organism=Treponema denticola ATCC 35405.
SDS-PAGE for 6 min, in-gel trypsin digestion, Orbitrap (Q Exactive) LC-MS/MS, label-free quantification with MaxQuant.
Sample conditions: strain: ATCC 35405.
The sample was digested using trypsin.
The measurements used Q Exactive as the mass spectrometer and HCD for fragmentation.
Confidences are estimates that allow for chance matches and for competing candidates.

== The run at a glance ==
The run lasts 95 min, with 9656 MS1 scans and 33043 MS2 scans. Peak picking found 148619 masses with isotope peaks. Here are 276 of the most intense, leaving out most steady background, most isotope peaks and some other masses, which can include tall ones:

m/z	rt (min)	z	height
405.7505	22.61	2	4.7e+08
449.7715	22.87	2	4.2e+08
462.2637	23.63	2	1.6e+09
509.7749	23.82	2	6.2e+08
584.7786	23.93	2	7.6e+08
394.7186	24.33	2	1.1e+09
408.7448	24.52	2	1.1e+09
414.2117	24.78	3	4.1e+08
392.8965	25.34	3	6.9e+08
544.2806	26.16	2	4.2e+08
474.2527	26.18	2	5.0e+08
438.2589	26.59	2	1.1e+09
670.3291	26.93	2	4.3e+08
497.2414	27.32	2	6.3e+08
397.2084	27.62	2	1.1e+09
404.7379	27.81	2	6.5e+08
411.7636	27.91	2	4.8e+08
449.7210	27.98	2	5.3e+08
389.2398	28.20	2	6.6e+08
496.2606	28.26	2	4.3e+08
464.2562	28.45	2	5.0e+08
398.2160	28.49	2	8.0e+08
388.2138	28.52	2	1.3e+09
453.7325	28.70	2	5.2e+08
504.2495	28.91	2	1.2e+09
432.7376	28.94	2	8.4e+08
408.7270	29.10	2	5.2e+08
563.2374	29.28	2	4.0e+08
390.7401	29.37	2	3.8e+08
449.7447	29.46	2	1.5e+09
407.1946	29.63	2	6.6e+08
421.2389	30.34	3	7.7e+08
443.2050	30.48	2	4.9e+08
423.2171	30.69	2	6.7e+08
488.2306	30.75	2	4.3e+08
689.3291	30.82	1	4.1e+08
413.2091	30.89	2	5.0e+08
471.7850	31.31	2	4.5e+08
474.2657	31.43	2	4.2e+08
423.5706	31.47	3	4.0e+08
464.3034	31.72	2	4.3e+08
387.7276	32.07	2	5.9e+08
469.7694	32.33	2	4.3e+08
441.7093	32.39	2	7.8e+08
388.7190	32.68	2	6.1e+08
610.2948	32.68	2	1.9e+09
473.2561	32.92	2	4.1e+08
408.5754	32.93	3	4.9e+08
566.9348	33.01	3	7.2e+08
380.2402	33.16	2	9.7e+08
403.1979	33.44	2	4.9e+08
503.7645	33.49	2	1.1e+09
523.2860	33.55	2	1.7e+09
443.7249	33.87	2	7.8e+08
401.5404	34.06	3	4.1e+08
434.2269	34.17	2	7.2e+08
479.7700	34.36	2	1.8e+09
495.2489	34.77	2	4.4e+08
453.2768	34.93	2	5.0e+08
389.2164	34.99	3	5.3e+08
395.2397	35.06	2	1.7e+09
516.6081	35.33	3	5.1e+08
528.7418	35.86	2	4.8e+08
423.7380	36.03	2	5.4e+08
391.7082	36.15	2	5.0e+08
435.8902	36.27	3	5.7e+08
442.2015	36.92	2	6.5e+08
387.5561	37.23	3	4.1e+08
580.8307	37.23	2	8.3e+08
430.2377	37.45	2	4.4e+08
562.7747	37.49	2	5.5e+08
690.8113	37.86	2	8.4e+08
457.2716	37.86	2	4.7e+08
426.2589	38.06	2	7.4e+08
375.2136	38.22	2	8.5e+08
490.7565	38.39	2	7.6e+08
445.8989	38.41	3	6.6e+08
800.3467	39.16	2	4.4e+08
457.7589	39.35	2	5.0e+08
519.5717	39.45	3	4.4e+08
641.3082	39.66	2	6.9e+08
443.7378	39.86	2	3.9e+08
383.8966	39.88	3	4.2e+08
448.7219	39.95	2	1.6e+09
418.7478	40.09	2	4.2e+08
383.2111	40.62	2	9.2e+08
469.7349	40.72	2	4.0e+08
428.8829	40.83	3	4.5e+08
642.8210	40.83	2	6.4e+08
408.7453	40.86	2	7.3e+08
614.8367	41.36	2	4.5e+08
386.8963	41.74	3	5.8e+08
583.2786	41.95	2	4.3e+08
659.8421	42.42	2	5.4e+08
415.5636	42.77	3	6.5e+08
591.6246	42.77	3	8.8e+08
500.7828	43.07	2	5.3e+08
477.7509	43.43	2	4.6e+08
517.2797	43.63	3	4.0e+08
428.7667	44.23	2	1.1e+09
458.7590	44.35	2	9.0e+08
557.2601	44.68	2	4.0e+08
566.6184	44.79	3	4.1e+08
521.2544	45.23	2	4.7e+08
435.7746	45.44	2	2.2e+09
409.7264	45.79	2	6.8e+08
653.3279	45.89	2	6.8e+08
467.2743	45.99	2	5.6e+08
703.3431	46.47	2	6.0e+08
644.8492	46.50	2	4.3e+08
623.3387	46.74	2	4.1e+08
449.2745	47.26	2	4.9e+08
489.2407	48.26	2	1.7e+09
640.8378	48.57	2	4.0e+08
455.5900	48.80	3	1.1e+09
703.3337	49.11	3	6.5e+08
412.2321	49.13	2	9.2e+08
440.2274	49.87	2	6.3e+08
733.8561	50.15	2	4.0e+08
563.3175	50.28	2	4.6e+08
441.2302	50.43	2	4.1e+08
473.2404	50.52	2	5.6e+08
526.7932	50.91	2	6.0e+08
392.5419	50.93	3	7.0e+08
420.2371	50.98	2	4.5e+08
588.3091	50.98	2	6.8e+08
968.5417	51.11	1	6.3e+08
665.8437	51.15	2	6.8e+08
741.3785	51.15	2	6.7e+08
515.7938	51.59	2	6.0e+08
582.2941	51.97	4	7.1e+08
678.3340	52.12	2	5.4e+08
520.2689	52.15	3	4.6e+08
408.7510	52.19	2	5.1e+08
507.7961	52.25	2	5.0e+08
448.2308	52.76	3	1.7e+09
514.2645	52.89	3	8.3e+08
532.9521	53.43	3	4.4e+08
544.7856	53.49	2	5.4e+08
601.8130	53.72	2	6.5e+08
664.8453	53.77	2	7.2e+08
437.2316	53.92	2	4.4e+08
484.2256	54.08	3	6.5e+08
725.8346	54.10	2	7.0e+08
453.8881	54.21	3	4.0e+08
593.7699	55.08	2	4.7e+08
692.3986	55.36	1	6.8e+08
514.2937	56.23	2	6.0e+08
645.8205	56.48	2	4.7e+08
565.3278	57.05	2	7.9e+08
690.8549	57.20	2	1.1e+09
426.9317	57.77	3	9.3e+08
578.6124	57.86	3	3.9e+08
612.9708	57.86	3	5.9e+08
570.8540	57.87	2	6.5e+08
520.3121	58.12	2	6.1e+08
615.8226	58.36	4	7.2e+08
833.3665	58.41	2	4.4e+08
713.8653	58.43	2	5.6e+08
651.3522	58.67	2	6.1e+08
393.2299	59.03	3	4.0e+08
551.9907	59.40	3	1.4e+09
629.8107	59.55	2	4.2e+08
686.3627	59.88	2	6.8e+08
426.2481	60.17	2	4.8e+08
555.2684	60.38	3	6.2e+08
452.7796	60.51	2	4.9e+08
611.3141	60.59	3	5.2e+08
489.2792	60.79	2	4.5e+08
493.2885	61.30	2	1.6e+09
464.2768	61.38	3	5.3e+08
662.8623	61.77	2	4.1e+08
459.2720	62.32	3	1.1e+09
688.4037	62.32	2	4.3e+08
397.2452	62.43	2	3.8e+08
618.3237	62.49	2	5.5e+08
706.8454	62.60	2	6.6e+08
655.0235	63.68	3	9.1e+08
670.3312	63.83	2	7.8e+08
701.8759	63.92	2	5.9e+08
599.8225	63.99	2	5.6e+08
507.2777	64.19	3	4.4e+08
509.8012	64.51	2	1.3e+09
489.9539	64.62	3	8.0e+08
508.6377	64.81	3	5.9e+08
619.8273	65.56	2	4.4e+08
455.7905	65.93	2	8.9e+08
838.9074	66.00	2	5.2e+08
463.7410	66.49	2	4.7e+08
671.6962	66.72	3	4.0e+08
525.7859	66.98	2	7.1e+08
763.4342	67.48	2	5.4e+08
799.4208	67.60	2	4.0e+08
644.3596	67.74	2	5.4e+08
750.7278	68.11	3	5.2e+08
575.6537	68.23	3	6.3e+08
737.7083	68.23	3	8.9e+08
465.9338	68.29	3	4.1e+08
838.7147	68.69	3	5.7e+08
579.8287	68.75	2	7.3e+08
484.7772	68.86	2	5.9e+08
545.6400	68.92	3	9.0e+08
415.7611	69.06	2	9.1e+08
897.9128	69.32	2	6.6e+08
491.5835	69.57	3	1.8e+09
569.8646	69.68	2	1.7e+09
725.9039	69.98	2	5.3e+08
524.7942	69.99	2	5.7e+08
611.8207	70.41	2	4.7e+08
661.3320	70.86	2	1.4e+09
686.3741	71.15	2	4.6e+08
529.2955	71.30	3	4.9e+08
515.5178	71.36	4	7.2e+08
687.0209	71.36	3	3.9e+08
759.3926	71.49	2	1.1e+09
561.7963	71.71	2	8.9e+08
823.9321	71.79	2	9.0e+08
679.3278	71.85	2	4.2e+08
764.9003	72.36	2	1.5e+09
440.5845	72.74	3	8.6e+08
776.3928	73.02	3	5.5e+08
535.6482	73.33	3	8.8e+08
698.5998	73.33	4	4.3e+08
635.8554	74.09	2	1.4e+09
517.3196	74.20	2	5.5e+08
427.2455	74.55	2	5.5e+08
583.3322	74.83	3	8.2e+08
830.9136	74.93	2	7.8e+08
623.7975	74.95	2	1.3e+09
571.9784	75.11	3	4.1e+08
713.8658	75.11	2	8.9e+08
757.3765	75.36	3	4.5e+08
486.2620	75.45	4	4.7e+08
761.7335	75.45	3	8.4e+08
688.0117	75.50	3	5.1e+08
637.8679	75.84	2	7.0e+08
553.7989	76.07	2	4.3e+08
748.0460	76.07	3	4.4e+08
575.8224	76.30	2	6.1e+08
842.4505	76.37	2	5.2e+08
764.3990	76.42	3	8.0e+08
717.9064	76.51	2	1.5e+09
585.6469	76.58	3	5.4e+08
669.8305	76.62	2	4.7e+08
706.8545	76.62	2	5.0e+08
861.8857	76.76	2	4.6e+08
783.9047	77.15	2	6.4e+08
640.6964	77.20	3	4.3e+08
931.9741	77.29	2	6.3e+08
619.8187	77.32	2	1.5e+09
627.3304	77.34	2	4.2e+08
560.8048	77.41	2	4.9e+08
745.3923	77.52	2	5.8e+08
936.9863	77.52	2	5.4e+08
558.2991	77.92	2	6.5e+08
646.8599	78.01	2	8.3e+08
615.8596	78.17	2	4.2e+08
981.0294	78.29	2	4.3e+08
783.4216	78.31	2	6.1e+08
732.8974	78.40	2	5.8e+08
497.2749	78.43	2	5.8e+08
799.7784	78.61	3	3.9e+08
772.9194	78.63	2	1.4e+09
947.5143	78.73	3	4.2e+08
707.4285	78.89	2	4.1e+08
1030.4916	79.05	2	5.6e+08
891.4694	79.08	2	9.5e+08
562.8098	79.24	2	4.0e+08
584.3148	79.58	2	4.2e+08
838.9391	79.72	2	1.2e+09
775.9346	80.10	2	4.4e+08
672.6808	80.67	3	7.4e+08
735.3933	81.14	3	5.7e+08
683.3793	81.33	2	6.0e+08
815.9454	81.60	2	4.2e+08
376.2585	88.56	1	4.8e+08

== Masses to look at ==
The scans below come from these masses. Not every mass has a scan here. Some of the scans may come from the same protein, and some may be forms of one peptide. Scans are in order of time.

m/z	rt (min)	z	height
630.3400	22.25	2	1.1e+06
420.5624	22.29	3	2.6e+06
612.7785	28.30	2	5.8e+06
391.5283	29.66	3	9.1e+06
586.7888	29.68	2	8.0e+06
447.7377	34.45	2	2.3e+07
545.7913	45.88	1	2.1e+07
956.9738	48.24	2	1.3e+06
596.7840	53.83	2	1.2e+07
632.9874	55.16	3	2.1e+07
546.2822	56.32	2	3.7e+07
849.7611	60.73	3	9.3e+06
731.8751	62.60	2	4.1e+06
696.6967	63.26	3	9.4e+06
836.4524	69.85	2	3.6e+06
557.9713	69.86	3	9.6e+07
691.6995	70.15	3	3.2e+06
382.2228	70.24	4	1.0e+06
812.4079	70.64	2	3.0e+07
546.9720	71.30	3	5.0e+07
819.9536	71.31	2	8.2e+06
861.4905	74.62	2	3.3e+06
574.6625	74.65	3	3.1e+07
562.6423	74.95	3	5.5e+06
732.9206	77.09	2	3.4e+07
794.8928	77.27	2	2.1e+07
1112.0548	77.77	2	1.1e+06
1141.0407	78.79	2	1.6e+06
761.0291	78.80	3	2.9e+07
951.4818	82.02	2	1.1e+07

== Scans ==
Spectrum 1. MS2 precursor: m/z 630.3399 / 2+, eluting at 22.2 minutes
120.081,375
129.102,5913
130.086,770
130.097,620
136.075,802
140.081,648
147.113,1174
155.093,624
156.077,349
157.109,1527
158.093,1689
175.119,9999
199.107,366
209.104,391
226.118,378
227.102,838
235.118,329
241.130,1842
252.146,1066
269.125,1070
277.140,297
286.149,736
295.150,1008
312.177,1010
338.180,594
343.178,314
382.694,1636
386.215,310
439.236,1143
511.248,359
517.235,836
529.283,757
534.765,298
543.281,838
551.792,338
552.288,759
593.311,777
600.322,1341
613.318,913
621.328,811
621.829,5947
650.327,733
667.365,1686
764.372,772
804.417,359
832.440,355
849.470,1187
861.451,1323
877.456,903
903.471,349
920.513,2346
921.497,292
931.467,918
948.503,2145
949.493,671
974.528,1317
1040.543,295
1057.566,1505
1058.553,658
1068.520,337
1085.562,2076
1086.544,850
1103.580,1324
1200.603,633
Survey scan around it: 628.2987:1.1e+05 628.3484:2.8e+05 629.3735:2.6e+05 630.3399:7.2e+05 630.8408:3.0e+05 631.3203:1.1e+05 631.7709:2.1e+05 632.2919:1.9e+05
Top candidate: REIGHGNLAHR - confident
From: Polyribonucleotide nucleotidyltransferase (pnp, Q73NW1)
Identified fragments: {"y(1)-H2O": 157.109, "y(1)-NH3": 158.093, "y(1)": 175.119, "internal AH": 209.104, "b(2)-NH3": 269.125, "b(2)": 286.149, "y(2)-NH3": 295.150, "y(2)": 312.177, "b(7)++": 382.694, "b(8)++": 439.236, "b(10)-NH3++": 534.765, "b(10)++": 543.281, "y(10)++": 552.288, "b(5)": 593.311, "prec-H2O++": 621.328, "prec-NH3++": 621.829, "b(6)": 650.327, "y(6)": 667.365, "b(7)": 764.372, "y(7)": 804.417, "a(8)": 849.470, "y(8)": 861.451, "b(8)": 877.456, "b(9)-NH3": 931.467, "b(9)": 948.503, "y(9)": 974.528, "a(10)": 1057.566, "b(10)-NH3": 1068.520, "b(10)": 1085.562, "y(10)-NH3": 1086.544, "y(10)": 1103.580}

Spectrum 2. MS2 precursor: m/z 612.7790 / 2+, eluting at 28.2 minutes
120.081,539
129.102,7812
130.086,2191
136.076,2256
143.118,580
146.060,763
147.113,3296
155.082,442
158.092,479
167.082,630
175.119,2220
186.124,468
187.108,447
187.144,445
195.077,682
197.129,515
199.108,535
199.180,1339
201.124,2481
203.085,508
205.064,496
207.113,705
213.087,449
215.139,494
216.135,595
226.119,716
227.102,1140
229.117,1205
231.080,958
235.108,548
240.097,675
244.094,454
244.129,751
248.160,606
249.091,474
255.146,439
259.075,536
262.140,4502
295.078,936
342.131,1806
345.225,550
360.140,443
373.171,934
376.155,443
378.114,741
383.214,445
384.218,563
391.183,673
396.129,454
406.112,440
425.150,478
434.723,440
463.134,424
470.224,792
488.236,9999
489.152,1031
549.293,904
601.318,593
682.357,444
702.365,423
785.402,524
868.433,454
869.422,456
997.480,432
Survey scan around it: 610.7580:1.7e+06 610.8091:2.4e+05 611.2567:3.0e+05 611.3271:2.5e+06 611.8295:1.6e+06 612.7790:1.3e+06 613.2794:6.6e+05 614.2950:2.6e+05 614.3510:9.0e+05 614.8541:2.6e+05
Top candidate: VEM(ox)M(ox)TIPEDK - confident
From: Polyribonucleotide nucleotidyltransferase (pnp, Q73NW1)
Identified fragments: {"y(1)-H2O": 129.102, "y(1)-NH3": 130.086, "y(1)": 147.113, "internal TI-CO": 187.144, "internal TI-H2O": 197.129, "internal PE-CO": 199.108, "a(2)": 201.124, "internal TI": 215.139, "internal PE": 227.102, "b(2)": 229.117, "internal M(ox)T-H2O": 231.080, "y(2)-H2O": 244.129, "internal M(ox)T": 249.091, "y(2)": 262.140, "internal M(ox)M(ox)": 295.078, "internal PED": 342.131, "y(3)-H2O": 373.171, "b(3)": 376.155, "internal M(ox)M(ox)T-H2O": 378.114, "y(3)": 391.183, "internal M(ox)M(ox)T": 396.129, "y(4)-H2O": 470.224, "y(4)": 488.236, "y(5)": 601.318, "y(6)": 702.365, "y(7)-CH4SO": 785.402}

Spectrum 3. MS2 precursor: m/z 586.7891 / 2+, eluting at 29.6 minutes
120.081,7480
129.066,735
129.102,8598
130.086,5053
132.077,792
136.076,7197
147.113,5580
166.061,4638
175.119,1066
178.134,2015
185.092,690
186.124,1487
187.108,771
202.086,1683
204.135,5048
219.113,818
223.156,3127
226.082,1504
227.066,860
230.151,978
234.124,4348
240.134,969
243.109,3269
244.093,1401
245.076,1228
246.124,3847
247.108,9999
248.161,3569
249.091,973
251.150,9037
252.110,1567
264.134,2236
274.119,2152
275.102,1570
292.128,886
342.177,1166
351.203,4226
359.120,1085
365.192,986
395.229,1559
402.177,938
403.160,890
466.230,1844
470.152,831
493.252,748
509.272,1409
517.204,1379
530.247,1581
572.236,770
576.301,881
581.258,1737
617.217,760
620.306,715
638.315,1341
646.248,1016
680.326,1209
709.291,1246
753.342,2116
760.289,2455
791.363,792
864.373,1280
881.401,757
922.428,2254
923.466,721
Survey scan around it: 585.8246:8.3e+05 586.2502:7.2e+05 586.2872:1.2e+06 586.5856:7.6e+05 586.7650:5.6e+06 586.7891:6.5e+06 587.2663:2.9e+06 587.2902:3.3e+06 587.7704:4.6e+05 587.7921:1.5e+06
Top candidate: LHNQVDDFGK - confident
From: CDP-diacylglycerol--glycerol-3-phosphate 3-phosphatidyltransferase (pgsA, Q73K19)
Identified fragments: {"imm F": 120.081, "y(1)-H2O": 129.102, "y(1)-NH3": 130.086, "y(1)": 147.113, "y(2)-H2O": 186.124, "y(2)-NH3": 187.108, "y(2)": 204.135, "a(2)": 223.156, "b(2)": 251.150, "internal NQV": 342.177, "y(3)": 351.203, "b(3)": 365.192, "y(4)": 466.230, "b(4)": 493.252, "y(9)++": 530.247, "y(5)": 581.258, "y(6)": 680.326, "y(7)-NH3": 791.363, "y(8)": 922.428}
Another precursor seems to contribute: QYQDENFTK, 2+, precursor 586.76. Ions: y(2) 248.161, b(2) 292.128, y(3) 395.229, y(4) 509.272, y(5) 638.315, y(6) 753.342, y(7) 881.401

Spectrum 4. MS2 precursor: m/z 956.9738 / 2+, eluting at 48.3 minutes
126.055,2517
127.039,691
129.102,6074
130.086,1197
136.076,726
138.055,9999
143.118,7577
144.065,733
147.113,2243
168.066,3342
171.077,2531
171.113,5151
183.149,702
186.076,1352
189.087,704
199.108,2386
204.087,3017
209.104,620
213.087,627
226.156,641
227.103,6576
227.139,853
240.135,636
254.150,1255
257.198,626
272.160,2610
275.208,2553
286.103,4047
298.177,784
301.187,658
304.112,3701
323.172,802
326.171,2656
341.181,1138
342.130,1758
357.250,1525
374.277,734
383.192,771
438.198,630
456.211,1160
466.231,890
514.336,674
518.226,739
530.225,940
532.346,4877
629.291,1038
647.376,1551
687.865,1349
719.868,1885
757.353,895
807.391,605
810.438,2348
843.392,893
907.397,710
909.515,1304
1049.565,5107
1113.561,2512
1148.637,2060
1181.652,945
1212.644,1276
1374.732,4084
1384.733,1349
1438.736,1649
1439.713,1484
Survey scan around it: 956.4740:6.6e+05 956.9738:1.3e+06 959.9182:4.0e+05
Top candidate: GITSDPEVGM(ox)VYDGTVKK picked at isotope +1 - confident
From: Polyribonucleotide nucleotidyltransferase (pnp, Q73NW1)
Identified fragments: {"y(1)-H2O": 129.102, "y(1)-NH3": 130.086, "imm Y": 136.076, "a(2)": 143.118, "y(1)": 147.113, "b(2)": 171.113, "b(3)-H2O": 254.150, "y(2)-H2O": 257.198, "b(3)": 272.160, "y(2)": 275.208, "internal PEV": 326.171, "b(4)-H2O": 341.181, "internal DPE": 342.130, "y(3)-NH3": 357.250, "y(3)": 374.277, "internal PEVG": 383.192, "b(5)-H2O": 456.211, "y(5)-H2O": 514.336, "internal PEVGM(ox)": 530.225, "y(5)": 532.346, "y(6)": 647.376, "y(13)-CH4SO++": 687.865, "y(13)++": 719.868, "y(7)": 810.438, "y(8)": 909.515, "y(10)-CH4SO": 1049.565, "y(10)": 1113.561, "y(11)-CH4SO": 1148.637, "y(13)-CH4SO": 1374.732, "y(13)": 1438.736}

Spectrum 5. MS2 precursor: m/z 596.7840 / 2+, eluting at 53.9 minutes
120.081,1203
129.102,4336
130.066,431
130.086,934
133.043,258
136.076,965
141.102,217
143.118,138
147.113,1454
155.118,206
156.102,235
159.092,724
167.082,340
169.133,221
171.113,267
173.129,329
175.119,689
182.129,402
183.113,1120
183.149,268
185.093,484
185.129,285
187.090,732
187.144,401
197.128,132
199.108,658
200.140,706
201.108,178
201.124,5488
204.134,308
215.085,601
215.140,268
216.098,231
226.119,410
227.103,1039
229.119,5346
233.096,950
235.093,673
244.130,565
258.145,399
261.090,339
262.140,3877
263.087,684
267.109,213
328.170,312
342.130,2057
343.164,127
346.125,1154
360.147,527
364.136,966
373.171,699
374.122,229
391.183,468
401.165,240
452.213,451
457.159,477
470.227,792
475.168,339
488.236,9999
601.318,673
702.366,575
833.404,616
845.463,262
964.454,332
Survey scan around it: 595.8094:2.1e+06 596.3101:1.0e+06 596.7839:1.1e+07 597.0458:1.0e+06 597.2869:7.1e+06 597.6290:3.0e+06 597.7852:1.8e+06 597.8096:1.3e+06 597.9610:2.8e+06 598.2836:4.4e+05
Compared with scan 2, this peptide measures about 31.99 Da lighter. Recurring here: scan 2's b(2), y(1), y(2), y(3), y(4), y(5) and y(6).
Top candidate: VEMMTIPEDK - confident
From: Polyribonucleotide nucleotidyltransferase (pnp, Q73NW1)
Identified fragments: {"y(1)-H2O": 129.102, "y(1)-NH3": 130.086, "y(1)": 147.113, "internal TI-CO": 187.144, "internal TI-H2O": 197.128, "internal PE-CO": 199.108, "a(2)": 201.124, "internal MT-H2O": 215.085, "internal TI": 215.140, "internal PE": 227.103, "b(2)": 229.119, "internal MT": 233.096, "internal MM-CO": 235.093, "y(2)-H2O": 244.130, "internal EM": 261.090, "y(2)": 262.140, "internal MM": 263.087, "internal PED": 342.130, "internal MMT-H2O": 346.125, "internal MMT": 364.136, "y(3)-H2O": 373.171, "y(3)": 391.183, "y(4)-H2O": 470.227, "y(4)": 488.236, "y(5)": 601.318, "y(6)": 702.366, "y(7)": 833.404, "y(8)": 964.454}

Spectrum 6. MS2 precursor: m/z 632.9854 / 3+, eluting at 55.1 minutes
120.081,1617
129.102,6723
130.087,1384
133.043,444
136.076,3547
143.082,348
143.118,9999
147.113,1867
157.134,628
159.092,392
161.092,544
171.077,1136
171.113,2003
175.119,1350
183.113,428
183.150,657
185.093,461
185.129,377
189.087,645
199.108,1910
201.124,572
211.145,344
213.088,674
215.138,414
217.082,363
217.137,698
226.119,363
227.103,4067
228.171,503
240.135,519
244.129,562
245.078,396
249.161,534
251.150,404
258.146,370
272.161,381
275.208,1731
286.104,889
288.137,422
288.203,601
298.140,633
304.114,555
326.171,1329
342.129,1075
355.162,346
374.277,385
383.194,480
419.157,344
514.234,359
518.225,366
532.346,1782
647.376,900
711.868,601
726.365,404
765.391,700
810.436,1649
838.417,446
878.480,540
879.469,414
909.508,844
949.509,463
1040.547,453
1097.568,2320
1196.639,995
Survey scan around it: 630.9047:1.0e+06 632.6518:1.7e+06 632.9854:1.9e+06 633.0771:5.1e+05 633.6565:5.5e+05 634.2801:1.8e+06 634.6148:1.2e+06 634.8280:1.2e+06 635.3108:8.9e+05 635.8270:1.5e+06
Top candidate: GITSDPEVGMVYDGTVKK picked at isotope +1 - confident
From: Polyribonucleotide nucleotidyltransferase (pnp, Q73NW1)
Identified fragments: {"y(1)-H2O": 129.102, "y(1)-NH3": 130.087, "imm Y": 136.076, "a(2)": 143.118, "y(1)": 147.113, "internal TS-CO": 161.092, "internal TS-H2O": 171.077, "b(2)": 171.113, "internal TV-H2O": 183.113, "internal DP-CO": 185.093, "internal TS": 189.087, "internal PE-CO": 199.108, "internal TV": 201.124, "internal DP": 213.088, "internal IT": 215.138, "internal PE": 227.103, "internal VK": 228.171, "internal GTV-H2O": 240.135, "internal GTV": 258.146, "b(3)": 272.161, "y(2)": 275.208, "internal TSD-H2O": 286.104, "internal VGM": 288.137, "internal TSD": 304.114, "internal PEV": 326.171, "internal DPE": 342.129, "y(3)": 374.277, "internal PEVG": 383.194, "internal PEVGM": 514.234, "y(5)": 532.346, "y(6)": 647.376, "y(13)++": 711.868, "y(7)": 810.436, "y(8)": 909.508, "y(9)": 1040.547, "y(10)": 1097.568, "y(11)": 1196.639}

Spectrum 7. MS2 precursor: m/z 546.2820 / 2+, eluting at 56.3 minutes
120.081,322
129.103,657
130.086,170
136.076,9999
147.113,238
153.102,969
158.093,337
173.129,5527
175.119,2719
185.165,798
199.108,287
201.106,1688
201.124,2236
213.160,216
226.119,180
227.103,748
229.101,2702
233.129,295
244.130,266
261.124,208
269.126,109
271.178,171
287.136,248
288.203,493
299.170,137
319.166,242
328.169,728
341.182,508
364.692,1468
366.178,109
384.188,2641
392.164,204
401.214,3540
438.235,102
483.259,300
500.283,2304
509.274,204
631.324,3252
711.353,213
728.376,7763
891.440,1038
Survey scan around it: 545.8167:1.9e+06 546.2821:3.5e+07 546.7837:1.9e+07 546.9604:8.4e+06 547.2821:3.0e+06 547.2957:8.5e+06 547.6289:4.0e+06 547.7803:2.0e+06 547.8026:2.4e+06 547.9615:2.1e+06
Top candidate: SLYPMVPER - confident
From: Polyribonucleotide nucleotidyltransferase (pnp, Q73NW1)
Identified fragments: {"imm Y": 136.076, "y(1)-NH3": 158.093, "a(2)": 173.129, "y(1)": 175.119, "internal PE-CO": 199.108, "internal PM-CO": 201.106, "b(2)": 201.124, "internal PE": 227.103, "internal PM": 229.101, "internal YP-CO": 233.129, "internal YP": 261.124, "y(2)-NH3": 287.136, "internal PMV": 328.169, "y(6)++": 364.692, "y(3)-NH3": 384.188, "internal YPM": 392.164, "y(3)": 401.214, "y(4)-NH3": 483.259, "y(4)": 500.283, "y(5)": 631.324, "y(6)-NH3": 711.353, "y(6)": 728.376, "y(7)": 891.440}

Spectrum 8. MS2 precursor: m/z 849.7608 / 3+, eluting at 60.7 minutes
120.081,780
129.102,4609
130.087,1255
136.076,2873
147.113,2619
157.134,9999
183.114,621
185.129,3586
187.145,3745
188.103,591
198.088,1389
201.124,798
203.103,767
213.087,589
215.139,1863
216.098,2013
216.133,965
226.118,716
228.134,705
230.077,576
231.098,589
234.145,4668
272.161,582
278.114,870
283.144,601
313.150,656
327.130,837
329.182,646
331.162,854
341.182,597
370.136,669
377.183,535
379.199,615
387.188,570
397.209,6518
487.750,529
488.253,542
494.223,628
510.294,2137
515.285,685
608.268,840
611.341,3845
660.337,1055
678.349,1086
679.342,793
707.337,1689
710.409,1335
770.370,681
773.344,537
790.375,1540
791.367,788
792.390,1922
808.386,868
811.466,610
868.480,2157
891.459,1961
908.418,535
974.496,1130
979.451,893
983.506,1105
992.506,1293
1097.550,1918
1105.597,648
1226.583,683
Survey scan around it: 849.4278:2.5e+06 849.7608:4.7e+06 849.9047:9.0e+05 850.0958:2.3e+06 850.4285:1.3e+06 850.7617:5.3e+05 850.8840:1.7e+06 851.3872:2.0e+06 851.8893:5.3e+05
Top candidate: AISDKYNVTINTENDGTVTIYSK picked at isotope +1 - confident
From: Polyribonucleotide nucleotidyltransferase (pnp, Q73NW1)
Identified fragments: {"y(1)-H2O": 129.102, "y(1)-NH3": 130.087, "imm Y": 136.076, "y(1)": 147.113, "a(2)": 157.134, "internal IS-H2O": 183.114, "b(2)": 185.129, "internal TI-CO": 187.145, "internal NT-CO": 188.103, "internal NT-H2O": 198.088, "internal IS": 201.124, "internal TE-CO": 203.103, "internal TE-H2O": 213.087, "internal TI": 215.139, "internal NT": 216.098, "y(2)-H2O": 216.133, "internal IN": 228.134, "internal ND": 230.077, "internal TE": 231.098, "y(2)": 234.145, "b(3)": 272.161, "internal YN": 278.114, "internal TIN": 329.182, "b(6)-NH3++": 331.162, "internal YNV": 377.183, "y(3)-H2O": 379.199, "b(4)": 387.188, "y(3)": 397.209, "b(9)-H2O++": 487.750, "b(9)-H2O++ M+1": 488.253, "internal SDKY": 494.223, "y(4)": 510.294, "b(5)": 515.285, "y(5)": 611.341, "b(6)-H2O": 660.337, "b(6)": 678.349, "y(6)": 710.409, "b(7)": 792.390, "y(8)": 868.480, "b(8)": 891.459, "b(9)-H2O": 974.496, "y(9)": 983.506, "b(9)": 992.506, "y(10)": 1097.550, "b(10)": 1105.597, "y(11)": 1226.583}

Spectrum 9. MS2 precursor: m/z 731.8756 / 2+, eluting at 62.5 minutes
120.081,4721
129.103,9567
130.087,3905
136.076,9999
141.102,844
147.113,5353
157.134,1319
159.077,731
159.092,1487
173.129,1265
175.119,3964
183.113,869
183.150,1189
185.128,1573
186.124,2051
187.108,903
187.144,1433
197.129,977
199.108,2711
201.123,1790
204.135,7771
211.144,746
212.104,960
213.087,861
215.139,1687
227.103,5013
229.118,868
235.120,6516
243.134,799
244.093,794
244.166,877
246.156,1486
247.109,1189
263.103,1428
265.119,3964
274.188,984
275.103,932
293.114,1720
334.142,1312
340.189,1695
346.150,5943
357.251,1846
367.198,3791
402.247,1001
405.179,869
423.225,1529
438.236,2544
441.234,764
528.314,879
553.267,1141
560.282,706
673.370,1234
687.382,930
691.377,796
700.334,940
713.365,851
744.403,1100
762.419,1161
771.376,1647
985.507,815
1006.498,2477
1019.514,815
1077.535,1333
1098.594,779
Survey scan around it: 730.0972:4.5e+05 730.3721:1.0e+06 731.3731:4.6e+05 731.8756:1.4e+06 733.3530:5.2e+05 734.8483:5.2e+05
Top candidate: HPEITIAFDAYGK picked at isotope +1 - probable
From: Pyridine nucleotide-disulphide oxidoreductase family protein (TDE_2167, Q73KQ0)
Identified fragments: {"imm F": 120.081, "y(1)-H2O": 129.103, "y(1)-NH3": 130.087, "imm Y": 136.076, "y(1)": 147.113, "internal IA-CO": 157.134, "internal IA": 185.128, "y(2)-H2O": 186.124, "y(2)-NH3": 187.108, "internal IT-CO": 187.144, "internal IT-H2O": 197.129, "internal PE-CO": 199.108, "y(2)": 204.135, "internal IT": 215.139, "internal PE": 227.103, "b(2)": 235.120, "internal EI": 243.134, "internal FD": 263.103, "internal AFD": 334.142, "internal PEI": 340.189, "b(3)-H2O": 346.150, "y(3)": 367.198, "internal AFDA": 405.179, "y(4)": 438.236, "internal PEIT": 441.234, "y(5)": 553.267, "b(5)-H2O": 560.282, "b(6)-H2O": 673.370, "b(6)": 691.377, "y(6)": 700.334, "b(7)-H2O": 744.403, "b(7)": 762.419, "y(7)": 771.376, "y(9)": 985.507, "b(9)-H2O": 1006.498, "b(10)-H2O": 1077.535, "y(10)": 1098.594}

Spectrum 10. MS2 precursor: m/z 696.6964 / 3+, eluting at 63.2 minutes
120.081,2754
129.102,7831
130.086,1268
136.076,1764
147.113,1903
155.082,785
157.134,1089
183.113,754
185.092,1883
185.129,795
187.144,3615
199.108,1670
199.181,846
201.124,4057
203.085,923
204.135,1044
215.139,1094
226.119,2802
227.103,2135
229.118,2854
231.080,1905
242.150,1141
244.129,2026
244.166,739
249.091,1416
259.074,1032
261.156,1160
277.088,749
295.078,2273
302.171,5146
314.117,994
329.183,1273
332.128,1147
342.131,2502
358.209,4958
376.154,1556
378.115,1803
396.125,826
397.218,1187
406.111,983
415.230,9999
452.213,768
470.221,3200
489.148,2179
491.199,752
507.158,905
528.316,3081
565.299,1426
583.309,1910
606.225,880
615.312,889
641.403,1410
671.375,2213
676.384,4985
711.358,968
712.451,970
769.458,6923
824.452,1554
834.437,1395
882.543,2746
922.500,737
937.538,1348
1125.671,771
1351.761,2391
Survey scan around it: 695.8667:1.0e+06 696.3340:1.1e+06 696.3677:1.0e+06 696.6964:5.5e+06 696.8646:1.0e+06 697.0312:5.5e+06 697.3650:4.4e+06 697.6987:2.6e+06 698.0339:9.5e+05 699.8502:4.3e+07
Compared with scan 2, this peptide measures about 863.52 Da heavier. The peaks in common include that scan's b(2), b(3) and y(1). Shifted by that mass: scan 2's y(2) to 1125.671 (y(12) here), y(4) to 1351.761 (y(14) here).
Top candidate: VEM(ox)M(ox)TIPEDKIGALIGPGGK - confident
From: Polyribonucleotide nucleotidyltransferase (pnp, Q73NW1)
Identified fragments: {"y(1)-H2O": 129.102, "y(1)-NH3": 130.086, "y(1)": 147.113, "internal GP": 155.082, "internal AL-CO": 157.134, "internal AL": 185.129, "internal TI-CO": 187.144, "internal PE-CO": 199.108, "a(2)": 201.124, "y(2)": 204.135, "internal TI": 215.139, "internal PE": 227.103, "b(2)": 229.118, "internal M(ox)T-H2O": 231.080, "internal IGA": 242.150, "y(3)-NH3": 244.129, "internal M(ox)T": 249.091, "internal EM(ox)-H2O": 259.074, "y(3)": 261.156, "internal EM(ox)": 277.088, "internal M(ox)M(ox)": 295.078, "internal PED": 342.131, "y(4)": 358.209, "b(3)": 376.154, "internal M(ox)M(ox)T-H2O": 378.115, "internal M(ox)M(ox)T": 396.125, "y(5)": 415.230, "y(6)": 528.316, "internal PEDKI": 583.309, "b(5)-H2O": 606.225, "y(7)": 641.403, "y(14)++": 676.384, "y(9)": 769.458, "y(10)": 882.543, "y(12)": 1125.671, "y(14)": 1351.761}

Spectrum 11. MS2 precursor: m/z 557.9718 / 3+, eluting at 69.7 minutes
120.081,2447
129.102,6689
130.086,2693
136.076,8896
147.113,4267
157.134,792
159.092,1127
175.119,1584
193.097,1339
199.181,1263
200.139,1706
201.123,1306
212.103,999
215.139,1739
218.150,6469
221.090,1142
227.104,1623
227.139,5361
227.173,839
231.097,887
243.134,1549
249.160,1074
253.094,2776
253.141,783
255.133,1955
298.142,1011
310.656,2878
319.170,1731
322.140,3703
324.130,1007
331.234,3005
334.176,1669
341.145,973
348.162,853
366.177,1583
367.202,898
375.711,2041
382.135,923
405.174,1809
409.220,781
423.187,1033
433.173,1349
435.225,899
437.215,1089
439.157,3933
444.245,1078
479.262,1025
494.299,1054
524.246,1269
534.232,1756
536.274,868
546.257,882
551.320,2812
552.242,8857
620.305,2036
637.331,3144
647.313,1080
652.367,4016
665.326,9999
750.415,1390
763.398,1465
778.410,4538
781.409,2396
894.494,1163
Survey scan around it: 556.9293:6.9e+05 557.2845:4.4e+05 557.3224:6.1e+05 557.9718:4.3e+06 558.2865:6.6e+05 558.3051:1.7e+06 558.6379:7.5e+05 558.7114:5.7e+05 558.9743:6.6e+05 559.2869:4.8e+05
Top candidate: IGEHDLILETGYLAK - confident
From: Polyribonucleotide nucleotidyltransferase (pnp, Q73NW1)
Identified fragments: {"y(1)-H2O": 129.102, "y(1)-NH3": 130.086, "imm Y": 136.076, "y(1)": 147.113, "internal GY-CO": 193.097, "y(2)-H2O": 200.139, "y(2)-NH3": 201.123, "internal LE-CO": 215.139, "y(2)": 218.150, "internal GY": 221.090, "internal ET": 231.097, "internal LE": 243.134, "internal HD": 253.094, "internal TGY": 322.140, "internal GEH": 324.130, "y(3)": 331.234, "internal GYL": 334.176, "internal HDL": 366.177, "internal EHD": 382.135, "a(4)": 409.220, "internal TGYL": 435.225, "b(4)": 437.215, "internal GEHD": 439.157, "internal HDLI": 479.262, "y(4)": 494.299, "a(5)": 524.246, "b(5)-H2O": 534.232, "y(5)": 551.320, "b(5)": 552.242, "a(6)": 637.331, "b(6)-H2O": 647.313, "y(6)": 652.367, "b(6)": 665.326, "a(7)": 750.415, "b(14)++": 763.398, "b(7)": 778.410, "y(7)": 781.409, "y(8)": 894.494}

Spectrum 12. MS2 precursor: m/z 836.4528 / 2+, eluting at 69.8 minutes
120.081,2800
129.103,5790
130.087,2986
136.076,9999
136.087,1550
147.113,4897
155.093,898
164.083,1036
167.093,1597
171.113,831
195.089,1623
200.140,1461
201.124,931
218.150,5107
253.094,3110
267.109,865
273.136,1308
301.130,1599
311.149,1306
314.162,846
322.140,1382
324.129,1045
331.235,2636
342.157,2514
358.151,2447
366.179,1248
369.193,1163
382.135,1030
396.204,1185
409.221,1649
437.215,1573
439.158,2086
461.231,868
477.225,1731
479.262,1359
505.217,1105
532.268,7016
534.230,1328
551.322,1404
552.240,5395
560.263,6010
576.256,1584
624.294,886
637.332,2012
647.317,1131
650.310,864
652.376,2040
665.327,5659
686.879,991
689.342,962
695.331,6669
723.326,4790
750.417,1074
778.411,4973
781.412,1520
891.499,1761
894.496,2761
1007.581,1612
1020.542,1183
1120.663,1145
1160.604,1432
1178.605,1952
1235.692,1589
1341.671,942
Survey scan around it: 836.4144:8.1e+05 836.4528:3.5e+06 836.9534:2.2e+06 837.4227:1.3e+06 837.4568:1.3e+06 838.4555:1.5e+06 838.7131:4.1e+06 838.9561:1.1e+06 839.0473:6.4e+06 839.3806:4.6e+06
The same neutral mass as scan 11, in a different charge state and at about the same time. Recurring here: that scan's b(6), b(7), y(1), y(2), y(3), y(5), y(7) and y(8).
Top candidate: IGEHDLILETGYLAK - confident
From: Polyribonucleotide nucleotidyltransferase (pnp, Q73NW1)
Identified fragments: {"y(1)-H2O": 129.103, "y(1)-NH3": 130.087, "imm Y": 136.076, "y(1)": 147.113, "b(2)": 171.113, "y(2)-H2O": 200.140, "y(2)-NH3": 201.124, "y(2)": 218.150, "internal HD": 253.094, "internal EH": 267.109, "internal TGY": 322.140, "internal GEH": 324.129, "y(3)": 331.235, "internal HDL": 366.179, "internal EHD": 382.135, "a(4)": 409.221, "b(4)": 437.215, "internal GEHD": 439.158, "internal HDLI": 479.262, "b(5)-H2O": 534.230, "y(5)": 551.322, "b(5)": 552.240, "a(6)": 637.332, "b(6)-H2O": 647.317, "b(6)": 665.327, "y(12)++": 686.879, "a(7)": 750.417, "b(7)": 778.411, "y(7)": 781.412, "b(8)": 891.499, "y(8)": 894.496, "y(9)": 1007.581, "b(9)": 1020.542, "y(10)": 1120.663, "b(11)-H2O": 1160.604, "b(11)": 1178.605, "y(11)": 1235.692, "b(12)": 1341.671}

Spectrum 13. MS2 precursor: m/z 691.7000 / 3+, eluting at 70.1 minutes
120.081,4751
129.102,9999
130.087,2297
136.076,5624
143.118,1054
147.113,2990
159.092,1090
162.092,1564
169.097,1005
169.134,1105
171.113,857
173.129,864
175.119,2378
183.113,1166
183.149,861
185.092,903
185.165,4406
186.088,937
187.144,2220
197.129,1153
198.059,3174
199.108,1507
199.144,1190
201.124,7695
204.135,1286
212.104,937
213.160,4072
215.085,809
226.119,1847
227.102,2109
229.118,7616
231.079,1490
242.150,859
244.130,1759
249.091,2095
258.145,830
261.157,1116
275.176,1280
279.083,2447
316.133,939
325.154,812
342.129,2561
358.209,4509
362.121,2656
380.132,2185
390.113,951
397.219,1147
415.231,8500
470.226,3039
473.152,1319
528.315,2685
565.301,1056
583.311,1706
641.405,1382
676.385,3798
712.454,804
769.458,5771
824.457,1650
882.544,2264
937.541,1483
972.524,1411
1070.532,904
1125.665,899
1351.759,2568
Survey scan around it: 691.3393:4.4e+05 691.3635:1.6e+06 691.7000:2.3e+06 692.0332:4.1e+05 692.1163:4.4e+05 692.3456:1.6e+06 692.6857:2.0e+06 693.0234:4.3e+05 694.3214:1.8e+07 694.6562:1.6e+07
Top candidate: VEMM(ox)TIPEDKIGALIGPGGK picked at isotope +1 - likely / VEM(ox)MTIPEDKIGALIGPGGK picked at isotope +1 - unlikely
Too few site-determining ions to place the modification firmly.
From: Polyribonucleotide nucleotidyltransferase (pnp, Q73NW1)
Identified fragments under the best match: {"y(1)-H2O": 129.102, "y(1)-NH3": 130.087, "y(1)": 147.113, "a(2)": 201.124, "y(2)": 204.135, "internal GPG": 212.104, "b(2)": 229.118, "internal IGA": 242.150, "y(3)-NH3": 244.130, "y(3)": 261.157, "internal PED": 342.129, "y(4)": 358.209, "internal MM(ox)T-H2O": 362.121, "internal MM(ox)T": 380.132, "y(5)": 415.231, "internal PEDK": 470.226, "y(6)": 528.315, "internal PEDKI": 583.311, "y(7)": 641.405, "y(14)++": 676.385, "y(9)": 769.458, "y(10)": 882.544, "y(12)": 1125.665, "y(14)": 1351.759}

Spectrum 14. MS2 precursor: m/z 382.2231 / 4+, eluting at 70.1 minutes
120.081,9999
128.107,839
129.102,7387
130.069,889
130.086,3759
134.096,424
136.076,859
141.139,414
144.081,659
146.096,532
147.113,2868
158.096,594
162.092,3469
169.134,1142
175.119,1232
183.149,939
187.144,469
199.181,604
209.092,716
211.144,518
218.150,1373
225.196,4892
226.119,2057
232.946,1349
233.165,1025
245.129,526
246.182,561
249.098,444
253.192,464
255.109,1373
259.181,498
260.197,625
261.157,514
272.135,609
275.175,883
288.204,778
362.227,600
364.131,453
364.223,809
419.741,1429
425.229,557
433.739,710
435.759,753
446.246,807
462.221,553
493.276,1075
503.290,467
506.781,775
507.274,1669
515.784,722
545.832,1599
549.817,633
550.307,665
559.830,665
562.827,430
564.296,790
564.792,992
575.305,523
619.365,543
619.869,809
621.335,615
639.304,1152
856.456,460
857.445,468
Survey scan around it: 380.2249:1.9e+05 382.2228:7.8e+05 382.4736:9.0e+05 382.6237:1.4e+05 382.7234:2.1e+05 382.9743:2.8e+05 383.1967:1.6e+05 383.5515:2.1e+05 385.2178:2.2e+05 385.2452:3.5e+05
Top candidate: (+26)-LIDRPMRPLFNK - unlikely
From: Polyribonucleotide nucleotidyltransferase (pnp, Q73NW1), if the peptide is right
Identified fragments: {"imm F": 120.081, "y(1)-H2O": 129.102, "y(1)-NH3": 130.086, "y(1)": 147.113, "a(2)": 225.196, "b(2)": 253.192, "y(2)": 261.157, "y(10)+++": 425.229, "b(7)-NH3++": 446.246, "b(8)++": 503.290, "b(9)++": 559.830}

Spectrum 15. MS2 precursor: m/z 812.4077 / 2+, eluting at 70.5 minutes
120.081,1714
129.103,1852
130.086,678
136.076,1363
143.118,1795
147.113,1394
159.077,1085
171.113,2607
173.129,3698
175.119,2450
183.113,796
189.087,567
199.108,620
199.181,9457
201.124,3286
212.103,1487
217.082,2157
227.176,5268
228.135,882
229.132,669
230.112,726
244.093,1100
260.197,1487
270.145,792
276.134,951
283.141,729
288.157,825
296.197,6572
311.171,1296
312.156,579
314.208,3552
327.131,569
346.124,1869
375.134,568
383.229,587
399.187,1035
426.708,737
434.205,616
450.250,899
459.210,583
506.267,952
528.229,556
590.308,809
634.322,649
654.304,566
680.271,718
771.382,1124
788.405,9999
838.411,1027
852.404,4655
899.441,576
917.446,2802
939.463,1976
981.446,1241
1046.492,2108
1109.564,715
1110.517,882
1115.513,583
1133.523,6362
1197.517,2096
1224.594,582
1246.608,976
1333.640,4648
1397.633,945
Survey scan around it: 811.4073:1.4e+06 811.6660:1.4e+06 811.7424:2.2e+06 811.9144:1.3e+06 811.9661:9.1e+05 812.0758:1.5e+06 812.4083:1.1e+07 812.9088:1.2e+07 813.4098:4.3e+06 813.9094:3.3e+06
Top candidate: VAGTADGITGFQMDIK - confident
From: Polyribonucleotide nucleotidyltransferase (pnp, Q73NW1)
Identified fragments: {"imm F": 120.081, "y(1)-H2O": 129.103, "y(1)-NH3": 130.086, "a(2)": 143.118, "y(1)": 147.113, "b(2)": 171.113, "b(3)": 228.135, "y(2)": 260.197, "b(4)-H2O": 311.171, "y(4)": 506.267, "y(5)": 634.322, "y(7)": 838.411, "y(8)": 939.463, "y(10)": 1109.564, "y(11)": 1224.594}

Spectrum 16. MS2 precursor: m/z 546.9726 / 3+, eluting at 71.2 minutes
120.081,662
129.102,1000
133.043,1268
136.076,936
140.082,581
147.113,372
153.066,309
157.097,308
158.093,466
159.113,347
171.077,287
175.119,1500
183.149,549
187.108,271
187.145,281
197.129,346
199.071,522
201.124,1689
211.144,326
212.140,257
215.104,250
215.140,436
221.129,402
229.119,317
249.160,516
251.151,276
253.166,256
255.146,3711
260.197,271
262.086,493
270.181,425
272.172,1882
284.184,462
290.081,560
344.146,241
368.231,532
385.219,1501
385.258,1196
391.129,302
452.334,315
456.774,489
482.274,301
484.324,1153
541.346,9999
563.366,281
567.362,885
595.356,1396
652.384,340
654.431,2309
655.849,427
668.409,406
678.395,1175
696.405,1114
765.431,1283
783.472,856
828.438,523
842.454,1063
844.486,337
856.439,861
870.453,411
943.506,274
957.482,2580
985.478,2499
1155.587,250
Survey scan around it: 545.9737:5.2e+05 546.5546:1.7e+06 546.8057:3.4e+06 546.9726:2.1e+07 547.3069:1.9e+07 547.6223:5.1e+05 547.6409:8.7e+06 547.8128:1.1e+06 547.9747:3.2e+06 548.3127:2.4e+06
Top candidate: DIRPITC(cam)EIGVLPR - confident
From: Polyribonucleotide nucleotidyltransferase (pnp, Q73NW1)
Identified fragments: {"internal GV-CO": 129.102, "imm C(cam)": 133.043, "internal GV": 157.097, "y(1)-NH3": 158.093, "y(1)": 175.119, "internal PI-CO": 183.149, "internal IT-CO": 187.145, "internal IT-H2O": 197.129, "a(2)": 201.124, "internal PI": 211.144, "internal IT": 215.140, "b(2)": 229.119, "y(2)-NH3": 255.146, "internal TC(cam)": 262.086, "internal IGV": 270.181, "y(2)": 272.172, "internal C(cam)E": 290.081, "y(3)-NH3": 368.231, "b(3)": 385.219, "y(3)": 385.258, "internal TC(cam)E": 391.129, "b(4)": 482.274, "y(4)": 484.324, "y(5)": 541.346, "a(5)": 567.362, "b(5)": 595.356, "y(6)": 654.431, "a(6)": 668.409, "b(6)-H2O": 678.395, "b(6)": 696.405, "y(7)": 783.472, "a(7)": 828.438, "b(7)": 856.439, "y(8)": 943.506, "a(8)": 957.482, "b(8)": 985.478, "b(10)": 1155.587}

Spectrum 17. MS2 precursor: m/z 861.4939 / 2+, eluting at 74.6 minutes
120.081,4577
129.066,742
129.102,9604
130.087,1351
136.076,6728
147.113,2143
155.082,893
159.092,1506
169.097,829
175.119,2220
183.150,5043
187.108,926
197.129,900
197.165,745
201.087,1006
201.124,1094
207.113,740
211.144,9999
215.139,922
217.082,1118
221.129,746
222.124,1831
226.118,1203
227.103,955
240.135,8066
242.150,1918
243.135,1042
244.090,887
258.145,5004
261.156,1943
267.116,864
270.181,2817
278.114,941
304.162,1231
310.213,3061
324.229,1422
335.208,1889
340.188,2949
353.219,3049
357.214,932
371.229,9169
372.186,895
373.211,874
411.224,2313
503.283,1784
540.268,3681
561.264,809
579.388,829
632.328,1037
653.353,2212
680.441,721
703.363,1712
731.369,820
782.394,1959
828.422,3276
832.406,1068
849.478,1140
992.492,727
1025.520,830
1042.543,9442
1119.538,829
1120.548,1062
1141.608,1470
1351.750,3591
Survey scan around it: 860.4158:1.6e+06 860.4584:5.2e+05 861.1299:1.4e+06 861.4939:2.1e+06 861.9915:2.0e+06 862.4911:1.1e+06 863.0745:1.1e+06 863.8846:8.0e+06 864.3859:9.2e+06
Top candidate: EKLPLVPLEAELENK - probable
From: Polyribonucleotide nucleotidyltransferase (pnp, Q73NW1)
Identified fragments: {"y(1)-H2O": 129.102, "y(1)-NH3": 130.087, "y(1)": 147.113, "b(2)-H2O": 240.135, "b(2)": 258.145, "y(2)": 261.156, "internal PLV": 310.213, "internal LPL": 324.229, "internal PLE": 340.188, "b(3)-H2O": 353.219, "b(3)": 371.229, "y(3)-H2O": 372.186, "internal PLEA": 411.224, "y(4)": 503.283, "internal PLEAE": 540.268, "y(5)": 632.328, "internal PLEAEL": 653.353, "b(6)": 680.441, "y(6)": 703.363, "y(7)": 832.406, "y(9)-NH3": 1025.520, "y(9)": 1042.543, "y(10)": 1141.608, "y(12)": 1351.750}

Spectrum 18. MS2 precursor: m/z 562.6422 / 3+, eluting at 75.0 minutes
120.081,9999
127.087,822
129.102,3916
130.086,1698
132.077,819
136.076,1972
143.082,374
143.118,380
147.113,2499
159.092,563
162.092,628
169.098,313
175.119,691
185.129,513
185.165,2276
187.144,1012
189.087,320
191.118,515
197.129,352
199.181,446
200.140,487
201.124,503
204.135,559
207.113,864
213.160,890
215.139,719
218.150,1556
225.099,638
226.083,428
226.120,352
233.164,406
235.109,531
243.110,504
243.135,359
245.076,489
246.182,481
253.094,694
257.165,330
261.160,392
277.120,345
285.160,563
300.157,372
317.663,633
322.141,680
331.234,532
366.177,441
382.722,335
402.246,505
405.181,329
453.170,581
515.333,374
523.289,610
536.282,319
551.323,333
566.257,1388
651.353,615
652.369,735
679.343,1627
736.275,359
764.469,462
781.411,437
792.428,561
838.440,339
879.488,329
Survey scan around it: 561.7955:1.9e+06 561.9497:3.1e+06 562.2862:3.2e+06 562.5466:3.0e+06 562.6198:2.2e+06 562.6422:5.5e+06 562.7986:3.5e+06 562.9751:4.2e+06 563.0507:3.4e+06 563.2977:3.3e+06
Top candidate: unknown

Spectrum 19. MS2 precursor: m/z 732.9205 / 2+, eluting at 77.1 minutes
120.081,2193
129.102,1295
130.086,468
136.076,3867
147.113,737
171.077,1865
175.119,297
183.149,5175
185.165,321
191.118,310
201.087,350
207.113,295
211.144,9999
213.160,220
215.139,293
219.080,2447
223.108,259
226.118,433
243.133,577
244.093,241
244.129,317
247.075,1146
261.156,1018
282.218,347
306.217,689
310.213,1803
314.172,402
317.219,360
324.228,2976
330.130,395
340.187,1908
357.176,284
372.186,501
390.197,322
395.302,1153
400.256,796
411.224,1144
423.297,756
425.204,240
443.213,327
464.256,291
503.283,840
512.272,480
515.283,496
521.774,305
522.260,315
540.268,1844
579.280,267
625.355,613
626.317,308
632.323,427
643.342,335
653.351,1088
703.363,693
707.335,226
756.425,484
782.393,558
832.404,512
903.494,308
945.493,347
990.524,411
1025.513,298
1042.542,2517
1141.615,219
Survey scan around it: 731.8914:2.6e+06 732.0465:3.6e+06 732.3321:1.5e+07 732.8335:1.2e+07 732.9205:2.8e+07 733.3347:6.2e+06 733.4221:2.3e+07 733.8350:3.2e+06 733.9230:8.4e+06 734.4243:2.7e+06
Against scan 17, this peptide measures about 257.15 Da lighter. Shared peaks include scan 17's y(1), y(2), y(4), y(5), y(6), y(7), y(9) and y(10). Shifted by that mass: scan 17's b(6) to 423.297 (b(4) here).
Top candidate: LPLVPLEAELENK - confident
From: Polyribonucleotide nucleotidyltransferase (pnp, Q73NW1)
Identified fragments: {"y(1)-H2O": 129.102, "y(1)-NH3": 130.086, "y(1)": 147.113, "a(2)": 183.149, "internal LV-CO": 185.165, "internal EA": 201.087, "b(2)": 211.144, "internal LV": 213.160, "internal LE-CO": 215.139, "internal LE": 243.133, "internal EN": 244.093, "y(2)-NH3": 244.129, "y(2)": 261.156, "b(3)-H2O": 306.217, "internal PLV": 310.213, "internal LEA": 314.172, "b(3)": 324.228, "internal EAE": 330.130, "internal PLE": 340.187, "internal LEN": 357.176, "y(3)-H2O": 372.186, "y(3)": 390.197, "a(4)": 395.302, "internal PLEA": 411.224, "b(4)": 423.297, "internal LEAE": 443.213, "y(4)": 503.283, "y(9)++": 521.774, "internal PLEAE": 540.268, "y(5)": 632.323, "internal PLEAEL": 653.351, "y(6)": 703.363, "y(7)": 832.404, "y(8)": 945.493, "y(9)-NH3": 1025.513, "y(9)": 1042.542, "y(10)": 1141.615}
Another precursor seems to contribute: DMYSFLQDM(ox)GLK, 2+, precursor 732.33. Ions: b(2) 247.075, y(3) 317.219, y(4) 464.256, y(5) 579.280, y(6) 707.335

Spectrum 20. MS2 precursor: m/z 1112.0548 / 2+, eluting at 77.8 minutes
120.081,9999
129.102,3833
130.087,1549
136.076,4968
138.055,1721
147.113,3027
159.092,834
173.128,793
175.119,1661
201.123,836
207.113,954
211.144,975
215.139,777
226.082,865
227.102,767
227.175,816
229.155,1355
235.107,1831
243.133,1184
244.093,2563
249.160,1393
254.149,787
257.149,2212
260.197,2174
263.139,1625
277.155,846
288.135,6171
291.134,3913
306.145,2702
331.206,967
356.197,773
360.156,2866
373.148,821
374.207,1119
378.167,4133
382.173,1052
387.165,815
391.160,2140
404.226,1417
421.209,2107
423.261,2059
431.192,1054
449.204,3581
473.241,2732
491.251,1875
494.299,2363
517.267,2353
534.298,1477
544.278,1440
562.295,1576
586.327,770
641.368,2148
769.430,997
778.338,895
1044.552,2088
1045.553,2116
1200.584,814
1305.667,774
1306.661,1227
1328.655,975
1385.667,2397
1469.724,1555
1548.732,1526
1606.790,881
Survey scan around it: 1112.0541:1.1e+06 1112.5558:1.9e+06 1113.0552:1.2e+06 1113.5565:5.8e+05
Top candidate: ENFILHYN(deam)FPPFSVGEVGR - possible
From: Polyribonucleotide nucleotidyltransferase (pnp, Q73NW1), if the peptide is right
Identified fragments: {"imm F": 120.081, "imm Y": 136.076, "y(1)": 175.119, "b(2)-H2O": 226.082, "b(2)": 244.093, "y(3)": 331.206, "internal N(deam)FP": 360.156, "b(3)-H2O": 373.148, "b(3)": 391.160, "y(5)": 517.267, "y(10)": 1044.552, "y(10) M+1": 1045.553, "y(12)": 1306.661, "y(13)": 1469.724, "y(14)": 1606.790}

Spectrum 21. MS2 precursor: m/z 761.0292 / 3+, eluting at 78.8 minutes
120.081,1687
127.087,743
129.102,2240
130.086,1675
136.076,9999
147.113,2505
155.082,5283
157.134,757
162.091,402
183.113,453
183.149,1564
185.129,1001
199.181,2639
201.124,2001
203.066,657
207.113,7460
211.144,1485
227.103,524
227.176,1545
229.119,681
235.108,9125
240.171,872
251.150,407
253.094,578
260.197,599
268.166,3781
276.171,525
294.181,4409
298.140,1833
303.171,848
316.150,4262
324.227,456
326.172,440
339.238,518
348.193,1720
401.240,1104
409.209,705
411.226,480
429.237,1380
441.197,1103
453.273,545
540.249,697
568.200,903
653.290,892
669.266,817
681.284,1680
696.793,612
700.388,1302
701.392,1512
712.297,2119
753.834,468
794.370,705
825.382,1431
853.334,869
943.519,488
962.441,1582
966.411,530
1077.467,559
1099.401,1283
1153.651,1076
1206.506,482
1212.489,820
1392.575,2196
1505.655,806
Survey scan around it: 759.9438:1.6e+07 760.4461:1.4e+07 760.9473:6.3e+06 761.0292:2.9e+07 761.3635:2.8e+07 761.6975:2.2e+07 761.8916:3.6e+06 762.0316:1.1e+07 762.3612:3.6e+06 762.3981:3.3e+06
Top candidate: YAILSDILGEEDHLGDMDFK - confident
From: Polyribonucleotide nucleotidyltransferase (pnp, Q73NW1)
Identified fragments: {"imm F": 120.081, "y(1)-H2O": 129.102, "y(1)-NH3": 130.086, "imm Y": 136.076, "y(1)": 147.113, "internal AI-CO": 157.134, "internal LS-H2O": 183.113, "internal AI": 185.129, "internal IL-CO": 199.181, "internal LS": 201.124, "internal SD": 203.066, "a(2)": 207.113, "internal IL": 227.176, "internal DI": 229.119, "b(2)": 235.108, "internal HL": 251.150, "internal DH": 253.094, "y(2)-H2O": 276.171, "y(2)": 294.181, "internal LSD-H2O": 298.140, "internal LSD": 316.150, "b(3)": 348.193, "y(3)": 409.209, "internal ILSD": 429.237, "y(4)": 540.249, "y(12)++": 696.793, "y(6)": 712.297, "y(7)": 825.382, "y(8)": 962.441, "y(9)": 1077.467, "y(10)": 1206.506, "y(12)": 1392.575, "y(13)": 1505.655}

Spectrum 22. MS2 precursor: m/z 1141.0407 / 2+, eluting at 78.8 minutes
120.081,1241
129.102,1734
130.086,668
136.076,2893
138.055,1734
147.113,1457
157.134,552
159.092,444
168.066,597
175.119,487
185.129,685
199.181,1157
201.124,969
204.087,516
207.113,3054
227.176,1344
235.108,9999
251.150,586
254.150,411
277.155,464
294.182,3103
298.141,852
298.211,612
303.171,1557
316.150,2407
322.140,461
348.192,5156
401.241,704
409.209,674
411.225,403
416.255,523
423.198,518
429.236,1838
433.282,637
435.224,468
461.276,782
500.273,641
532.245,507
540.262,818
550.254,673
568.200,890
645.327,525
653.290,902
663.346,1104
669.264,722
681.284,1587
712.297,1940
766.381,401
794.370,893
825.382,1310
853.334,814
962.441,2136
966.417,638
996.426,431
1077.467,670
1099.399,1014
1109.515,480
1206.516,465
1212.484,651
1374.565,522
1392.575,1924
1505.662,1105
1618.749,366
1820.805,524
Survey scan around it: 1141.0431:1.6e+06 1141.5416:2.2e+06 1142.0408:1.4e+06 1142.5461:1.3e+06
The same neutral mass as scan 21, at another charge and at about the same time. Recurring here: that scan's y(3), y(6), y(7), y(8), y(9), y(10), y(12) and y(13).
Top candidate: YAILSDILGEEDHLGDMDFK - confident
From: Polyribonucleotide nucleotidyltransferase (pnp, Q73NW1)
Identified fragments: {"imm F": 120.081, "y(1)-H2O": 129.102, "y(1)-NH3": 130.086, "imm Y": 136.076, "y(1)": 147.113, "internal AI-CO": 157.134, "internal AI": 185.129, "internal IL-CO": 199.181, "internal LS": 201.124, "a(2)": 207.113, "internal IL": 227.176, "b(2)": 235.108, "internal HL": 251.150, "y(2)-NH3": 277.155, "y(2)": 294.182, "internal LSD-H2O": 298.141, "internal AIL": 298.211, "internal LSD": 316.150, "b(3)": 348.192, "y(3)": 409.209, "internal DHLG": 423.198, "internal ILSD": 429.236, "a(4)": 433.282, "b(4)": 461.276, "b(6)-H2O": 645.327, "y(6)": 712.297, "y(7)": 825.382, "y(8)": 962.441, "y(9)": 1077.467, "y(10)": 1206.516, "y(12)-H2O": 1374.565, "y(12)": 1392.575, "y(13)": 1505.662, "y(14)": 1618.749, "y(16)": 1820.805}

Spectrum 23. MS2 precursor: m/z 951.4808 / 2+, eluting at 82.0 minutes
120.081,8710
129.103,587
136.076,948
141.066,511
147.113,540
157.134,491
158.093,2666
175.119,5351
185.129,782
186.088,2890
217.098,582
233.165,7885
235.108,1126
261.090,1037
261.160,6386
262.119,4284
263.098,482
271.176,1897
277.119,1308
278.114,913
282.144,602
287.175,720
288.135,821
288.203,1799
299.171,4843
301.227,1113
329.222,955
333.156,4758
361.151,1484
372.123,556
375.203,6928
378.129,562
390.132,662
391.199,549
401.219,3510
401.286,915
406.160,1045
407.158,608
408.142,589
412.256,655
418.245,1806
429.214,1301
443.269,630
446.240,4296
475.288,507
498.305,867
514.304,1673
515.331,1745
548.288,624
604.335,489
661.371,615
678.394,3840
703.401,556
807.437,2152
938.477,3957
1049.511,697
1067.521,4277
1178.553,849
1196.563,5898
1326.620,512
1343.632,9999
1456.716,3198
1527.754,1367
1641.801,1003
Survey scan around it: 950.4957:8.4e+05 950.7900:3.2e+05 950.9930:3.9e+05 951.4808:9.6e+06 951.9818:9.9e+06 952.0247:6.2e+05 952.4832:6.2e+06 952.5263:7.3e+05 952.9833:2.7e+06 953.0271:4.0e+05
Top candidate: LFNALFEEMEYNILR - confident
From: Polyribonucleotide nucleotidyltransferase (pnp, Q73NW1)
Identified fragments: {"imm F": 120.081, "imm Y": 136.076, "internal AL-CO": 157.134, "y(1)-NH3": 158.093, "y(1)": 175.119, "internal AL": 185.129, "internal NA": 186.088, "a(2)": 233.165, "internal EM": 261.090, "b(2)": 261.160, "internal FN": 262.119, "y(2)-NH3": 271.176, "internal FE": 277.119, "internal YN": 278.114, "y(2)": 288.203, "internal NAL": 299.171, "internal FNA": 333.156, "internal EEM-H2O": 372.123, "b(3)": 375.203, "internal EEM": 390.132, "internal YNI": 391.199, "y(3)": 401.286, "internal FEE": 406.160, "internal EYN": 407.158, "a(4)": 418.245, "b(4)-NH3": 429.214, "b(4)": 446.240, "y(4)-NH3": 498.305, "y(4)": 515.331, "y(5)-NH3": 661.371, "y(5)": 678.394, "y(6)": 807.437, "y(7)": 938.477, "y(8)-H2O": 1049.511, "y(8)": 1067.521, "y(9)-H2O": 1178.553, "y(9)": 1196.563, "y(10)": 1343.632, "y(11)": 1456.716, "y(12)": 1527.754, "y(13)": 1641.801}

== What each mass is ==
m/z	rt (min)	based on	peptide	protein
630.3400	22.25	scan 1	REIGHGNLAHR	pnp
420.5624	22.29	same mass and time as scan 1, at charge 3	REIGHGNLAHR	pnp
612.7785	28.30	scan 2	VEM(ox)M(ox)TIPEDK	pnp
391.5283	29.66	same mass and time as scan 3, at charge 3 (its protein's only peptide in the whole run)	LHNQVDDFGK	pgsA (rests on one peptide)
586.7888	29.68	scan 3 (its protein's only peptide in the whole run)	LHNQVDDFGK	pgsA (rests on one peptide)
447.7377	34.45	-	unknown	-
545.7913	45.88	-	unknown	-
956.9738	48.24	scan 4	GITSDPEVGM(ox)VYDGTVKK picked at isotope +1	pnp
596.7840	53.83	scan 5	VEMMTIPEDK	pnp
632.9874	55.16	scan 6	GITSDPEVGMVYDGTVKK picked at isotope +1	pnp
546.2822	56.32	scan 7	SLYPMVPER	pnp
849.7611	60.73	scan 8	AISDKYNVTINTENDGTVTIYSK picked at isotope +1	pnp
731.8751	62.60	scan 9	HPEITIAFDAYGK picked at isotope +1	Pyridine nucleotide-disulphide oxidoreductase family protein (Q73KQ0)
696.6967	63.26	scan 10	VEM(ox)M(ox)TIPEDKIGALIGPGGK	pnp
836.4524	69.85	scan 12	IGEHDLILETGYLAK	pnp
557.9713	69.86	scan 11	IGEHDLILETGYLAK	pnp
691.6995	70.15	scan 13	VEMM(ox)TIPEDKIGALIGPGGK picked at isotope +1 (site uncertain)	pnp
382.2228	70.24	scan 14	(+26)-LIDRPMRPLFNK (only a guess)	pnp, if the peptide is right
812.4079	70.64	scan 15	VAGTADGITGFQMDIK	pnp
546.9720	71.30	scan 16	DIRPITC(cam)EIGVLPR	pnp
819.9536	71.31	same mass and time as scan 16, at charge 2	DIRPITC(cam)EIGVLPR	pnp
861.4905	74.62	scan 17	EKLPLVPLEAELENK	pnp
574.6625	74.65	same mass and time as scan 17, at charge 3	EKLPLVPLEAELENK	pnp
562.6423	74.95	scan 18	unknown	-
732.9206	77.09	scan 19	LPLVPLEAELENK	pnp
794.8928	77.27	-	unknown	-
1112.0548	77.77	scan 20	ENFILHYN(deam)FPPFSVGEVGR (only a guess)	pnp, if the peptide is right
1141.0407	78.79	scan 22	YAILSDILGEEDHLGDMDFK	pnp
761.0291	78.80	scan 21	YAILSDILGEEDHLGDMDFK	pnp
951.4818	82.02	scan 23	LFNALFEEMEYNILR	pnp

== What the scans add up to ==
- Scans 1, 2, 4, 5, 6, 7, 8, 10, 11, 12, 13, 15, 16, 17, 19, 21, 22 and 23: 13 peptides of Polyribonucleotide nucleotidyltransferase (pnp, Q73NW1). These scans cover residues 9-23, 227-241, 291-305, 322-335, 397-416, 474-509, 554-573, 577-599 and 614-631 of its 698 residues. Scans 14 and 20 may belong here too.